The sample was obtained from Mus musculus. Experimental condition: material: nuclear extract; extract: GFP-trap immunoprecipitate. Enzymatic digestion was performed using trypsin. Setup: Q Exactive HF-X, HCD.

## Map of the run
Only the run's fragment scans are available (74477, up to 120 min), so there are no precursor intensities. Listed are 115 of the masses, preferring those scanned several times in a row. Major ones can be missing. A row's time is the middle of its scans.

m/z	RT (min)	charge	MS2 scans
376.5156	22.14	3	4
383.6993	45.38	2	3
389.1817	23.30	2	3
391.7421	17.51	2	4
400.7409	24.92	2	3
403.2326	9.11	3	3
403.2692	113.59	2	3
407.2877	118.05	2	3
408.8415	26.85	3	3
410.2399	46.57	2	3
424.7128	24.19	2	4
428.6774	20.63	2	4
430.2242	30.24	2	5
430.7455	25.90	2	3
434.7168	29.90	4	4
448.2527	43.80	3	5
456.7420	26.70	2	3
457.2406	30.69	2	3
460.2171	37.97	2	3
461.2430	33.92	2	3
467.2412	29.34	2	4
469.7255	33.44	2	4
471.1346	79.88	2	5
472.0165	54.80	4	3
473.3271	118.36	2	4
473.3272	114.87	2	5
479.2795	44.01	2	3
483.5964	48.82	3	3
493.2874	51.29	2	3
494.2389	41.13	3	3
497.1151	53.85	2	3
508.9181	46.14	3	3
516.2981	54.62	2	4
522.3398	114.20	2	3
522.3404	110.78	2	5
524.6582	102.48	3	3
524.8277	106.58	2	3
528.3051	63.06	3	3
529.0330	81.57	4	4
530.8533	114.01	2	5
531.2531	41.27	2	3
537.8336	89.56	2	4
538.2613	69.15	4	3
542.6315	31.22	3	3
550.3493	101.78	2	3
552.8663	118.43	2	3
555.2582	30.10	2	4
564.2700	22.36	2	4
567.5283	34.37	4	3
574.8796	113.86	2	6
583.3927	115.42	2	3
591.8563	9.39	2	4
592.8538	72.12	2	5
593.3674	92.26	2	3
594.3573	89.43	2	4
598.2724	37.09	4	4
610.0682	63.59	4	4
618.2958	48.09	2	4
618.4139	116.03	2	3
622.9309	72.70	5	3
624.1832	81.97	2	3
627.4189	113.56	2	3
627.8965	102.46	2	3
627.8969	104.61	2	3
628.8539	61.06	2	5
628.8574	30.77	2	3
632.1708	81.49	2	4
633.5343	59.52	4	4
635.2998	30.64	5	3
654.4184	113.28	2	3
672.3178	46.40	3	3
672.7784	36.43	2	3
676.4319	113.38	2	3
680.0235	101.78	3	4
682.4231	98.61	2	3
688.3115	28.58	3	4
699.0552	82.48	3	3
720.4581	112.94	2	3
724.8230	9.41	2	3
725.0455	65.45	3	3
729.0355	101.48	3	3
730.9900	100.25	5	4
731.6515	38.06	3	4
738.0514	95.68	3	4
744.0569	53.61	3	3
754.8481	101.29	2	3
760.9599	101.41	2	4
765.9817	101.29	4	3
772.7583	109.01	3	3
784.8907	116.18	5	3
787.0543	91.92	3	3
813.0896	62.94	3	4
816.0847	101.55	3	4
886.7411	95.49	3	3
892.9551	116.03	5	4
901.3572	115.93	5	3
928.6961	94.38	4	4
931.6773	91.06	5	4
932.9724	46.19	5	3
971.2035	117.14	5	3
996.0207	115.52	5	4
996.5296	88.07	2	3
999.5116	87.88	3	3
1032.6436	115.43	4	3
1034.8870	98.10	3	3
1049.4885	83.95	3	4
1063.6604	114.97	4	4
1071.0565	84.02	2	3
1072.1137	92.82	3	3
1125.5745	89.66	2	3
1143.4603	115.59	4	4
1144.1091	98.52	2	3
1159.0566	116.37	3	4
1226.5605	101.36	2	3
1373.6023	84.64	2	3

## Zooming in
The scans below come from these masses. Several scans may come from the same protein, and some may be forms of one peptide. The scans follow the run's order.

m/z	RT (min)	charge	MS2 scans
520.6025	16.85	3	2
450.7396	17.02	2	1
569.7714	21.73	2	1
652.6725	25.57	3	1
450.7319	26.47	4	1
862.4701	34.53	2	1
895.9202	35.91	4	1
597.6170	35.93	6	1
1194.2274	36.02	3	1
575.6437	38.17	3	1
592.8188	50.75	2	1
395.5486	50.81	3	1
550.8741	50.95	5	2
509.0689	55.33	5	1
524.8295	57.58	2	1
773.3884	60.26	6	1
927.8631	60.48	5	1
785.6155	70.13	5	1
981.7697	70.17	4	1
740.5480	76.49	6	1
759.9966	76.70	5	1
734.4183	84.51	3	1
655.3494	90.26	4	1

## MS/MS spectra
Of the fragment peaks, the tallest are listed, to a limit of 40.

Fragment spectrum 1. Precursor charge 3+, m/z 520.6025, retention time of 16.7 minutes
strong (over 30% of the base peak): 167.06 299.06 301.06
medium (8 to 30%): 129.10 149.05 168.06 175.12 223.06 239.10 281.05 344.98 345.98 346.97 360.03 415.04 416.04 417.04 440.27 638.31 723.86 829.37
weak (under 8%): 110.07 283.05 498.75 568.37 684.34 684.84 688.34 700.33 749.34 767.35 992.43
Proposed sequence: IADREDEYKKHR
How sure: strong, 90%
Source protein: Splicing factor 3B subunit 1 (Sf3b1, Q99NB9)
Assignments:
imm. H	110.07
y1	175.12
y3	440.27
y4	568.37
b11-H2O(2+)	684.34
b11-H2O(2+) 13C	684.84
y10(2+)	688.34
b6	700.33
y11(2+)	723.86
b7	829.37
b8	992.43

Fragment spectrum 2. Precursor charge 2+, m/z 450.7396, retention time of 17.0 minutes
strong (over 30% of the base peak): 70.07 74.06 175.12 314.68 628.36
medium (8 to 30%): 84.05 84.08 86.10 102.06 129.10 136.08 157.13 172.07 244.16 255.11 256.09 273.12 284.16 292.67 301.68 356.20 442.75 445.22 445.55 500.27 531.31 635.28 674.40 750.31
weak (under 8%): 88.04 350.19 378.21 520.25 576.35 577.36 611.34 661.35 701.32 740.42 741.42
Proposed sequence: NGTPPMRK
How sure: strong, 85%
Source protein: Splicing factor 3B subunit 1 (Sf3b1, Q99NB9)
Assignments:
imm. P	70.07
imm. T	74.06
imm. K-NH3	84.08
y1-H2O	129.10
b2	172.07
b3-H2O	255.11
b3-NH3	256.09
b3	273.12
y5(2+)	314.68
y6-H2O(2+)	356.20
y4	531.31
y5	628.36

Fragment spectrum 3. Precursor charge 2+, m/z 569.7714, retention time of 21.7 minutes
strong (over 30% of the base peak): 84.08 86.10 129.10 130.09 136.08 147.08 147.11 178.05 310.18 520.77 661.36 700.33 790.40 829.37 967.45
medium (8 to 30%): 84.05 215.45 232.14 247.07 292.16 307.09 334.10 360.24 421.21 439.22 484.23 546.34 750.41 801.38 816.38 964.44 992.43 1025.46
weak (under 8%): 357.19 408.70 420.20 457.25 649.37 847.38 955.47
Compared with scan 1, the neutral mass is about 421.26 Da lighter. The peaks in common include that scan's b6, b7 and b8. Moved by the same mass: scan 1's y4 to 147.11 (y1 here).
Proposed sequence: IADREDEYK
How sure: very strong, 99%
Source protein: Splicing factor 3B subunit 1 (Sf3b1, Q99NB9)
Assignments:
imm. E-H2O	84.05
imm. K-NH3	84.08
imm. L/I	86.10
y1-H2O	129.10
y1-NH3	130.09
imm. Y	136.08
y1	147.11
y2-H2O	292.16
y2	310.18
y6(2+)	420.20
y3-H2O	421.21
y3	439.22
b6	700.33
a7	801.38
b7	829.37
a8	964.44
b8	992.43
y8	1025.46

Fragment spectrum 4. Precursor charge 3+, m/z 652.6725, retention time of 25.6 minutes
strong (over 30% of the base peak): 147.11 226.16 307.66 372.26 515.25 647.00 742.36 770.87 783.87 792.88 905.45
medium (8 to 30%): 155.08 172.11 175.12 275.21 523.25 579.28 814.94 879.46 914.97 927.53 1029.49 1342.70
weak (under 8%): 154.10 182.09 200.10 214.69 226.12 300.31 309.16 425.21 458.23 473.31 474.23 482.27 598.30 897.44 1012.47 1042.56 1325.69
Proposed sequence: RRWDQTADQTPGATPKK
How sure: very strong, 99%
Source protein: Splicing factor 3B subunit 1 (Sf3b1, Q99NB9)
Assignments:
y1	147.11
PG internal	155.08
PGA internal	226.12
PK internal	226.16
y2	275.21
b4(2+)	307.66
y3	372.26
y4	473.31
b8(2+)	515.25
b9(2+)	579.28
precursor-NH3(3+)	647.00
b13(2+)	742.36
b14-H2O(2+)	783.87
b14(2+)	792.88
b16(2+)	905.45
y9	927.53
b8-NH3	1012.47
b8	1029.49
y10	1042.56
y13	1342.70

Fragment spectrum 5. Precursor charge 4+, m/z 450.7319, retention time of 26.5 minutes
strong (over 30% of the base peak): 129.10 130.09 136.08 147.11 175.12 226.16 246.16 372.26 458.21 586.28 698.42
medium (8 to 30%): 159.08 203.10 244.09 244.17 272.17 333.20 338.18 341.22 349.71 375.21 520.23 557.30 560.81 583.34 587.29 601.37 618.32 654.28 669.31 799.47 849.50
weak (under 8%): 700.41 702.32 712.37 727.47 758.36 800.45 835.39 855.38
Proposed sequence: RWDQTADQTPGATPKK
How sure: very strong, 98%
Source protein: Splicing factor 3B subunit 1 (Sf3b1, Q99NB9)
Assignments:
y1-H2O	129.10
y1-NH3	130.09
y1	147.11
y7(2+)	349.71
y3	372.26
b3	458.21
y11(2+)	557.30
b4	586.28
y6	601.37
b5-H2O	669.31
y7	698.42
b6	758.36
y8	799.47
b7-H2O	855.38

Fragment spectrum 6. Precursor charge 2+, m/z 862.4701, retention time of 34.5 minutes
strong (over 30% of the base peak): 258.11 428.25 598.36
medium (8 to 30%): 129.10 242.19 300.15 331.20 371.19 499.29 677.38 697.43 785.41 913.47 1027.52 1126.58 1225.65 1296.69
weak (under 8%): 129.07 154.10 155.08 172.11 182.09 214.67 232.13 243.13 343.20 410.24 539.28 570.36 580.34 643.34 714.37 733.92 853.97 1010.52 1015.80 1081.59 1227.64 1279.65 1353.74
Proposed sequence: AGELKVVNGAAASQPPSK
How sure: very strong, 99%
Source protein: Splicing factor 3B subunit 1 (Sf3b1, Q99NB9)
Assignments:
b2	129.07
y1-H2O	129.10
LK internal	242.19
EL internal	243.13
b3	258.11
GEL internal	300.15
y3	331.20
a4	343.20
b4	371.19
y4-H2O	410.24
y4	428.25
b5	499.29
y5-NH3	539.28
a6	570.36
b6-H2O	580.34
b6	598.36
y6	643.34
y14(2+)	677.38
b7	697.43
y7	714.37
y15(2+)	733.92
y8	785.41
y10	913.47
y11	1027.52
b12	1081.59
y12	1126.58
y13	1225.65
b14	1296.69
y14	1353.74

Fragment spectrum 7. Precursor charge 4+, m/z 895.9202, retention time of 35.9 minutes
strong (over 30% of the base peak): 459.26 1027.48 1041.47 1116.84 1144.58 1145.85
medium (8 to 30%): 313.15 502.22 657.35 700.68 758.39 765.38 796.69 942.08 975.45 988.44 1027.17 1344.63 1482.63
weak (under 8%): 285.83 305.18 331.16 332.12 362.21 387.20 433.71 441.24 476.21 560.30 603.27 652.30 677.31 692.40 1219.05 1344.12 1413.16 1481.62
Proposed sequence: TERDTPGHGSGWAETPRTDRGGDSIGETPTPGASK
How sure: strong, 90%
Source protein: Splicing factor 3B subunit 1 (Sf3b1, Q99NB9)
Assignments:
y3	305.18
PGAS internal	313.15
y4	362.21
b3	387.20
y5-H2O	441.24
y5	459.26
b9(2+)	476.21
b4	502.22
y6	560.30
b5	603.27
y7	657.35
y21(3+)	700.68
y8	758.39
y16(2+)	765.38
b28(3+)	975.45
y31(3+)	1027.17
b30(3+)	1041.47
y12	1144.58
b23(2+)	1219.05
y27(2+)	1344.12
y27(2+) 13C	1344.63
b14	1481.62
b14 13C	1482.63

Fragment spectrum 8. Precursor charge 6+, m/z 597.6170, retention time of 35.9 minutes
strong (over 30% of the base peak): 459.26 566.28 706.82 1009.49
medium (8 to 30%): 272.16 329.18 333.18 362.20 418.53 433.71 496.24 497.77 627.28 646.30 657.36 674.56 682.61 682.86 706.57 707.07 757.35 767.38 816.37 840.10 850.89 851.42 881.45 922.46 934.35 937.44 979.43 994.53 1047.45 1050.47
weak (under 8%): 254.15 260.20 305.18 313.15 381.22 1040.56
Same neutral mass as scan 7, at another charge and at about the same time. Recurring here: scan 7's y3, y4, y5 and y7.
Proposed sequence: TERDTPGHGSGWAETPRTDRGGDSIGETPTPGASK
How sure: weak, 60%
Source protein: Splicing factor 3B subunit 1 (Sf3b1, Q99NB9), if the peptide is right
Assignments:
y3	305.18
PGAS internal	313.15
y7(2+)	329.18
y4	362.20
y5	459.26
b18(3+)	646.30
y7	657.36
b7	757.35
y23(3+)	767.38
Likely co-fragmented peptide: AISAQQVYGEK (2+, m/z 597.31): b3 272.16, y3 333.18, y4 496.24, y9 1009.49

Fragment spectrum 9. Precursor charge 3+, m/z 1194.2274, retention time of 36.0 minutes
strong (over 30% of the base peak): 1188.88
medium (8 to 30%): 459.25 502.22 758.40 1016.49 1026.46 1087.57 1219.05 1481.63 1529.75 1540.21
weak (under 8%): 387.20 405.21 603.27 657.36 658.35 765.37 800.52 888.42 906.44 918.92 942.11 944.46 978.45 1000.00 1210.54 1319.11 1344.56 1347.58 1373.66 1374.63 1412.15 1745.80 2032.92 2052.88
Same neutral mass as scan 7, in a different charge state and at about the same time. Shared peaks include scan 7's b4, b5, b14, b23(2+), y5, y7, y8 and y16(2+).
Proposed sequence: TERDTPGHGSGWAETPRTDRGGDSIGETPTPGASK
How sure: strong, 90%
Source protein: Splicing factor 3B subunit 1 (Sf3b1, Q99NB9)
Assignments:
b3	387.20
y5	459.25
b4	502.22
b5	603.27
y7	657.36
y8	758.40
y16(2+)	765.37
y10	944.46
y20(2+)	1000.00
b19(2+)	1026.46
b23-NH3(2+)	1210.54
b23(2+)	1219.05
b25(2+)	1319.11
y15	1373.66
b27(2+)	1412.15
b14	1481.63
y16	1529.75
y31(2+)	1540.21
y18	1745.80

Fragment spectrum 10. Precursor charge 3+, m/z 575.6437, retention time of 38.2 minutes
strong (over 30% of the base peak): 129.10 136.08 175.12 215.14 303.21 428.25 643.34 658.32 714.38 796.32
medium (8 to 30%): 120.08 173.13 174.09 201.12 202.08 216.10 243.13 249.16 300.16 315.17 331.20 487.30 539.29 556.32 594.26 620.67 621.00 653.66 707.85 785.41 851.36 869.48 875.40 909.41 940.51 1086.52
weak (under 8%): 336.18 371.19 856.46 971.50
Against scan 6, this peptide measures about 0.98 Da heavier. Recurring here: that scan's b4, y3, y4, y6, y7 and y8.
Proposed sequence: AGELKVVN[Deamidated]GAAASQPPSK
How sure: strong, 85%
Source protein: Splicing factor 3B subunit 1 (Sf3b1, Q99NB9)
Assignments:
y1-H2O	129.10
GEL internal	300.16
y3	331.20
b4	371.19
y4	428.25
y5-NH3	539.29
y5	556.32
y6	643.34
y7	714.38
y8	785.41
y9	856.46
b9	869.48
b10	940.51

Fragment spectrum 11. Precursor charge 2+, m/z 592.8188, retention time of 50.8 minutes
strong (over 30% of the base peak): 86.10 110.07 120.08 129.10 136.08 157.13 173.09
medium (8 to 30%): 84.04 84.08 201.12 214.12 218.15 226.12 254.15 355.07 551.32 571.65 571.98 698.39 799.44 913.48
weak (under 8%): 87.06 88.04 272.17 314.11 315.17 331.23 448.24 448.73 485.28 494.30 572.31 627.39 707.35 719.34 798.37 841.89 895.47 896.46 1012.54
Proposed sequence: ATVNTFGYIAK
How sure: very strong, 99%
Source protein: Splicing factor 3B subunit 1 (Sf3b1, Q99NB9)
Assignments:
imm. K-NH3	84.08
imm. L/I	86.10
imm. N	87.06
imm. F	120.08
y1-H2O	129.10
imm. Y	136.08
b2	173.09
y2-NH3	201.12
VN internal	214.12
y2	218.15
b3-H2O	254.15
TVN internal	315.17
y3	331.23
y8-H2O(2+)	448.24
y8-NH3(2+)	448.73
y4	494.30
y5	551.32
y6	698.39
y7	799.44
y8-H2O	895.47
y8-NH3	896.46
y8	913.48
y9	1012.54

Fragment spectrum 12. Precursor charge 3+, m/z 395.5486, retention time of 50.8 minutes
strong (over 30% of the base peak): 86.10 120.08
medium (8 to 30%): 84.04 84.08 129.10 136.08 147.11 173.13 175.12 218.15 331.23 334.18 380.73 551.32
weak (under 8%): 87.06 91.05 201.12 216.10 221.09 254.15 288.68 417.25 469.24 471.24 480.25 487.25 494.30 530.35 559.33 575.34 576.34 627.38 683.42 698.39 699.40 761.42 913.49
Same neutral mass as scan 11, at another charge and at about the same time. Shared peaks include scan 11's y2, y3, y4, y5 and y6.
Proposed sequence: ATVNTFGYIAK
How sure: very strong, 99%
Source protein: Splicing factor 3B subunit 1 (Sf3b1, Q99NB9)
Assignments:
imm. K-NH3	84.08
imm. L/I	86.10
imm. N	87.06
imm. F	120.08
y1-H2O	129.10
imm. Y	136.08
y1	147.11
y2-NH3	201.12
NT internal	216.10
y2	218.15
GY internal	221.09
b3-H2O	254.15
y3	331.23
GYI internal	334.18
b5-H2O	469.24
b5	487.25
y4	494.30
y5	551.32
y6	698.39

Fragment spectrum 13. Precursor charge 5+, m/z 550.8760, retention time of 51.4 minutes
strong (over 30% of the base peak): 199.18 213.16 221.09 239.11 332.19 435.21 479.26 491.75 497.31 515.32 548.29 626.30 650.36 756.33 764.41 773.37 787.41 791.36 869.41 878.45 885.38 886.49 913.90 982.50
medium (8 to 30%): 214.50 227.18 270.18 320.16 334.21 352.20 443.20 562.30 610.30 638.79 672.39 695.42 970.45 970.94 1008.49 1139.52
Proposed sequence: KLTATPTPLGGMTGFHMQTEDRTMK as its M+1 isotope
How sure: strong, 90%
Source protein: Splicing factor 3B subunit 1 (Sf3b1, Q99NB9)
Assignments:
b5-H2O	497.31
b5	515.32
y10(2+)	638.79
y13(2+)	791.36
y15(2+)	885.38
y16(2+)	913.90
y17(2+)	970.45
y8	1008.49
y9	1139.52

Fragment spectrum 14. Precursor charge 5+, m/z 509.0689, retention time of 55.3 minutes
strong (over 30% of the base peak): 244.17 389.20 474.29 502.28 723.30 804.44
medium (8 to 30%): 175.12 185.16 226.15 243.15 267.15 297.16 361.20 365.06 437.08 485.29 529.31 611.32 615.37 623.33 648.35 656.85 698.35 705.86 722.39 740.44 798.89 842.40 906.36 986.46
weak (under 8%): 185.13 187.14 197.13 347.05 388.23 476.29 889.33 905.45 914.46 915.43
Proposed sequence: RTMIISPERLDPFADGGKTPDPK
How sure: strong, 90%
Source protein: Splicing factor 3B subunit 1 (Sf3b1, Q99NB9)
Assignments:
y2-H2O	226.15
GGK internal	243.15
y2	244.17
y8(3+)	267.15
a3	361.20
b3	389.20
a4	474.29
b4	502.28
PERLD internal	611.32
b5	615.37
b11(2+)	656.85
y9	914.46

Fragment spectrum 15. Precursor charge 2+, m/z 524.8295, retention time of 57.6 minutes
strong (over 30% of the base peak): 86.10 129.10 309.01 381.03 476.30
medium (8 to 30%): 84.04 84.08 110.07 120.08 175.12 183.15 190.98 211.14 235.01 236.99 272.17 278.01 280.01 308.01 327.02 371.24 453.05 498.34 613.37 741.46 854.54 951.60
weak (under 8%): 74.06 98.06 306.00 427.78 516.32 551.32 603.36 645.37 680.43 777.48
Proposed sequence: PPIKDLLPR
How sure: very strong, 99%
Source protein: Splicing factor 3B subunit 1 (Sf3b1, Q99NB9)
Assignments:
imm. K-NH3	84.08
imm. L/I	86.10
y1	175.12
y2	272.17
y6(2+)	371.24
y7(2+)	427.78
y8(2+)	476.30
y4	498.34
precursor-NH3(2+)	516.32
b5	551.32
y5	613.37
PIKDLL internal	680.43
y6	741.46
b7	777.48
y7	854.54
y8	951.60

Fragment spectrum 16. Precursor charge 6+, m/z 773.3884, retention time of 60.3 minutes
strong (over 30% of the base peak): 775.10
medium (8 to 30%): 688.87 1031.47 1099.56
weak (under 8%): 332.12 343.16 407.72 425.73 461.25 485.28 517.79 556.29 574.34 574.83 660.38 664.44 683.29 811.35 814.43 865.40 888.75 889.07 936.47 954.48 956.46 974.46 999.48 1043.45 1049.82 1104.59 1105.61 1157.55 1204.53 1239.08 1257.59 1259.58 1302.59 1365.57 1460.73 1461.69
Proposed sequence: KPGYHAPVALLNDIPQSTEQYDPFAEHRPPKIADREDEYK
How sure: weak, 60%
Source protein: Splicing factor 3B subunit 1 (Sf3b1, Q99NB9), if the peptide is right
Assignments:
b8(2+)	425.73
b9(2+)	461.25
b10(2+)	517.79
b11(2+)	574.34
y5	683.29
b13(2+)	688.87
y24(3+)	974.46
y18(2+)	1099.56
y12	1460.73

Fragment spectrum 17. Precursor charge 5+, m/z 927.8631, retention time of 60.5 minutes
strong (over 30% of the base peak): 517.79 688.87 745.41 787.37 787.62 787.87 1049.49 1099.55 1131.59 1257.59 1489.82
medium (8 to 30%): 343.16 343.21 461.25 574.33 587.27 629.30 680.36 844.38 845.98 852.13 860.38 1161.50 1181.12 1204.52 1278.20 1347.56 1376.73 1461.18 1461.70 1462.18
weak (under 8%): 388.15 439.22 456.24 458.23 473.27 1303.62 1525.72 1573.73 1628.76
Proposed sequence: KPGYHAPVALLNDIPQSTEQYDPFAEHRPPKIADREDEYK
How sure: weak, 60%
Source protein: Splicing factor 3B subunit 1 (Sf3b1, Q99NB9), if the peptide is right
Assignments:
LND internal	343.16
y3	439.22
LLND internal	456.24
b9(2+)	461.25
b10(2+)	517.79
b11(2+)	574.33
b13-NH3(2+)	680.36
b13(2+)	688.87
b14(2+)	745.41
y26(3+)	1049.49
y18(2+)	1099.55
b13	1376.73
y24(2+)	1461.18
b14	1489.82
y26(2+)	1573.73

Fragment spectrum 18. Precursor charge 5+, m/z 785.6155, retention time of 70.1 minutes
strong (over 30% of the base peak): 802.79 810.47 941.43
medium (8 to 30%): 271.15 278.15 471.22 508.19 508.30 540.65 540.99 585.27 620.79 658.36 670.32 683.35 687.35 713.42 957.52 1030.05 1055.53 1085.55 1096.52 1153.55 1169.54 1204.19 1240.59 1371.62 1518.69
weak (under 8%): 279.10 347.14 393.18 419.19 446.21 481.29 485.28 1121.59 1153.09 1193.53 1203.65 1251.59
Proposed sequence: NRPLSDEELDAMFPEGYKVLPPPAGYVPIRTPARK
How sure: strong, 90%
Source protein: Splicing factor 3B subunit 1 (Sf3b1, Q99NB9)
Assignments:
b2	271.15
b8(2+)	471.22
b4	481.29
y14(3+)	508.30
y15(3+)	540.65
y15(3+) 13C	540.99
b10(2+)	585.27
b11(2+)	620.79
b6	683.35
y13(2+)	713.42
y22(3+)	802.79
y15(2+)	810.47
b8	941.43
y26(3+)	957.52
b19(2+)	1096.52
b10	1169.54
b11	1240.59
b12	1371.62
b13	1518.69

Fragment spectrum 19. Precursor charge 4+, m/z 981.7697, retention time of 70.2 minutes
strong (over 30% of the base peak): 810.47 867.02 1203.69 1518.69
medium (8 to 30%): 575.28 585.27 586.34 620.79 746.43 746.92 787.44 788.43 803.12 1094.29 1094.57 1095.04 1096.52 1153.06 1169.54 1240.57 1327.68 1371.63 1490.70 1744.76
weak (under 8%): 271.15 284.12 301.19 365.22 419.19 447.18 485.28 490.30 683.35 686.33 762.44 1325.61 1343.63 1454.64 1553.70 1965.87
The same neutral mass as scan 18, in a different charge state and at about the same time. The peaks in common include scan 18's b10, b10(2+), b11, b11(2+), b12, b13, b19(2+) and y15(2+).
Proposed sequence: NRPLSDEELDAMFPEGYKVLPPPAGYVPIRTPARK
How sure: strong, 90%
Source protein: Splicing factor 3B subunit 1 (Sf3b1, Q99NB9)
Assignments:
b2	271.15
PEG internal	284.12
PEGY internal	447.18
PEGYK internal	575.28
b10(2+)	585.27
b11(2+)	620.79
b6	683.35
y15(2+)	810.47
y16(2+)	867.02
b19(2+)	1096.52
b20(2+)	1153.06
b10	1169.54
y22(2+)	1203.69
b11	1240.57
a12	1343.63
b12	1371.63
a13	1490.70
b13	1518.69

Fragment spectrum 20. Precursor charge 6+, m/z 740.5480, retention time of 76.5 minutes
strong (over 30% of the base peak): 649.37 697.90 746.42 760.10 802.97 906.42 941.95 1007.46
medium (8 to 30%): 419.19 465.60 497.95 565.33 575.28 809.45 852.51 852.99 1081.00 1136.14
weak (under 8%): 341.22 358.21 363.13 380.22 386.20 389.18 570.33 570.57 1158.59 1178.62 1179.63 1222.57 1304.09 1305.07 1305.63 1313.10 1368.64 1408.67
Proposed sequence: EIDERNRPLSDEELDAMFPEGYKVLPPPAGYVPIRTPAR
How sure: strong, 90%
Source protein: Splicing factor 3B subunit 1 (Sf3b1, Q99NB9)
Assignments:
y9(3+)	358.21
PAGY internal	389.18
y13(3+)	465.60
y14(3+)	497.95
y10(2+)	565.33
PEGYK internal	575.28
y12(2+)	649.37
y13(2+)	697.90
y14(2+)	746.42
y21(3+)	760.10
y15(2+)	802.97
y16(2+)	852.51
b15(2+)	906.42
b16(2+)	941.95
b17(2+)	1007.46
b18(2+)	1081.00
b21(2+)	1222.57
b22(2+)	1304.09
b24-H2O(2+)	1408.67

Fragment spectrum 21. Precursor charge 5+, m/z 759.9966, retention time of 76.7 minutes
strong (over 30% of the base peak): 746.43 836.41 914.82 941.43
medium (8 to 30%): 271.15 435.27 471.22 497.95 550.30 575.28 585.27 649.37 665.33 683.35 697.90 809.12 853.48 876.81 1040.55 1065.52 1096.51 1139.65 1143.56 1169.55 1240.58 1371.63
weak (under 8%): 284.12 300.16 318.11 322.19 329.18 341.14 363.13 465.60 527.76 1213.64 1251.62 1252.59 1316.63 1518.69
Compared with scan 18, the neutral mass is about 128.09 Da lighter. Shared peaks include scan 18's b8, b8(2+), b10, b10(2+), b11, b12, b13 and b19(2+). Moved by the same mass, divided by the ion's charge: scan 18's y13(2+) to 649.37 (y12(2+) here), y14(3+) to 465.60 (y13(3+) here), y15(2+) to 746.43 (y14(2+) here), y15(3+) to 497.95 (y14(3+) here), y26(3+) to 914.82 (y25(3+) here).
Proposed sequence: NRPLSDEELDAMFPEGYKVLPPPAGYVPIRTPAR
How sure: strong, 90%
Source protein: Splicing factor 3B subunit 1 (Sf3b1, Q99NB9)
Assignments:
b2	271.15
PEG internal	284.12
LDA internal	300.16
DAM internal	318.11
y13(3+)	465.60
b8(2+)	471.22
y14(3+)	497.95
b9(2+)	527.76
PEGYK internal	575.28
b10(2+)	585.27
y12(2+)	649.37
b6	683.35
y13(2+)	697.90
y14(2+)	746.43
y22(3+)	809.12
y25(3+)	914.82
b8	941.43
b19(2+)	1096.51
y21(2+)	1139.65
b10	1169.55
b11	1240.58
b12	1371.63
b13	1518.69

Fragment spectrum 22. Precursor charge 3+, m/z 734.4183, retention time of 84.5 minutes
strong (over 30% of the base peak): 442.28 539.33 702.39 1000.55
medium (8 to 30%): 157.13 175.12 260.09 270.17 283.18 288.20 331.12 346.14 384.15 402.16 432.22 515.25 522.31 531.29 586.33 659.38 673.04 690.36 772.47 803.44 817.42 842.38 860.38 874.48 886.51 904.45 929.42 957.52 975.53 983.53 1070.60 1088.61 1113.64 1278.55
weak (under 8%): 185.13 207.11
Proposed sequence: AIGPHDVLATLLNNLKVQER
How sure: very strong, 99%
Source protein: Splicing factor 3B subunit 1 (Sf3b1, Q99NB9)
Assignments:
a2	157.13
y1	175.12
b2	185.13
y3	432.22
y4	531.29
y5	659.38
y18(3+)	673.04
b7	690.36
y6	772.47
b8	803.44
b9	874.48
y7	886.51
b10-H2O	957.52
b10	975.53
y8-NH3	983.53
y8	1000.55
b11-H2O	1070.60
b11	1088.61
y9	1113.64

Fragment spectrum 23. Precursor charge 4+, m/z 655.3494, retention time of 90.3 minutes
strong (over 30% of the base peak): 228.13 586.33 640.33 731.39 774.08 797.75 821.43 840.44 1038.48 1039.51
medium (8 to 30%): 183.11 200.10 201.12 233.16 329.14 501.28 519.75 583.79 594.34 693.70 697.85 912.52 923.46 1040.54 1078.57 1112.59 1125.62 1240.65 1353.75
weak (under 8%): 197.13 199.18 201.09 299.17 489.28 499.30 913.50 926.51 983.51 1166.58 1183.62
Proposed sequence: VGAAEIISRIVDDLKDEAEQYRK
How sure: strong, 90%
Source protein: Splicing factor 3B subunit 1 (Sf3b1, Q99NB9)
Assignments:
IS-H2O internal	183.11
GAA internal	200.10
AE internal	201.09
IS internal	201.12
b3	228.13
b4	299.17
AEQ internal	329.14
y8(2+)	519.75
y9(2+)	583.79
y4	594.34
y10(2+)	640.33
y11(2+)	697.85
y19(3+)	774.08
y20(3+)	797.75
y21(3+)	821.43
y22(3+)	840.44
y7	923.46
y8	1038.48
y9	1166.58

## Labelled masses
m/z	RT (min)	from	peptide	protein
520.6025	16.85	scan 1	IADREDEYKKHR	Sf3b1
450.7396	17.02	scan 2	NGTPPMRK	Sf3b1
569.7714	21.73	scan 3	IADREDEYK	Sf3b1
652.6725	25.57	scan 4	RRWDQTADQTPGATPKK	Sf3b1
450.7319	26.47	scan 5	RWDQTADQTPGATPKK	Sf3b1
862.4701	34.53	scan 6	AGELKVVNGAAASQPPSK	Sf3b1
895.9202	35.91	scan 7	TERDTPGHGSGWAETPRTDRGGDSIGETPTPGASK	Sf3b1
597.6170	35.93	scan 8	TERDTPGHGSGWAETPRTDRGGDSIGETPTPGASK (uncertain)	Sf3b1, if the peptide is right
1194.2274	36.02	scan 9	TERDTPGHGSGWAETPRTDRGGDSIGETPTPGASK	Sf3b1
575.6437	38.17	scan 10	AGELKVVN[Deamidated]GAAASQPPSK	Sf3b1
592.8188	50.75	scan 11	ATVNTFGYIAK	Sf3b1
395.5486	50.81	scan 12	ATVNTFGYIAK	Sf3b1
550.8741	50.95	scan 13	KLTATPTPLGGMTGFHMQTEDRTMK as its M+1 isotope	Sf3b1
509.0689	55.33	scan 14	RTMIISPERLDPFADGGKTPDPK	Sf3b1
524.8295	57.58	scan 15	PPIKDLLPR	Sf3b1
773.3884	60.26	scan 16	KPGYHAPVALLNDIPQSTEQYDPFAEHRPPKIADREDEYK (uncertain)	Sf3b1, if the peptide is right
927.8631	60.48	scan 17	KPGYHAPVALLNDIPQSTEQYDPFAEHRPPKIADREDEYK (uncertain)	Sf3b1, if the peptide is right
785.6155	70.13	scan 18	NRPLSDEELDAMFPEGYKVLPPPAGYVPIRTPARK	Sf3b1
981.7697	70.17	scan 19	NRPLSDEELDAMFPEGYKVLPPPAGYVPIRTPARK	Sf3b1
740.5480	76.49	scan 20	EIDERNRPLSDEELDAMFPEGYKVLPPPAGYVPIRTPAR	Sf3b1
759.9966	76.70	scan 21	NRPLSDEELDAMFPEGYKVLPPPAGYVPIRTPAR	Sf3b1
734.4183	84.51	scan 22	AIGPHDVLATLLNNLKVQER	Sf3b1
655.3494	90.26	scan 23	VGAAEIISRIVDDLKDEAEQYRK	Sf3b1

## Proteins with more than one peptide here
- Scans 1, 2, 3, 4, 5, 6, 7, 9, 10, 11, 12, 13, 14, 15, 18, 19, 20, 21, 22 and 23: 16 peptides of Splicing factor 3B subunit 1 (Sf3b1, Q99NB9). These scans cover residues 112-146, 178-195, 198-214, 299-333, 391-454, 506-513, 844-866, 1011-1019 and 1076-1106 of its 1304 residues. Scans 8, 16 and 17 may belong here too.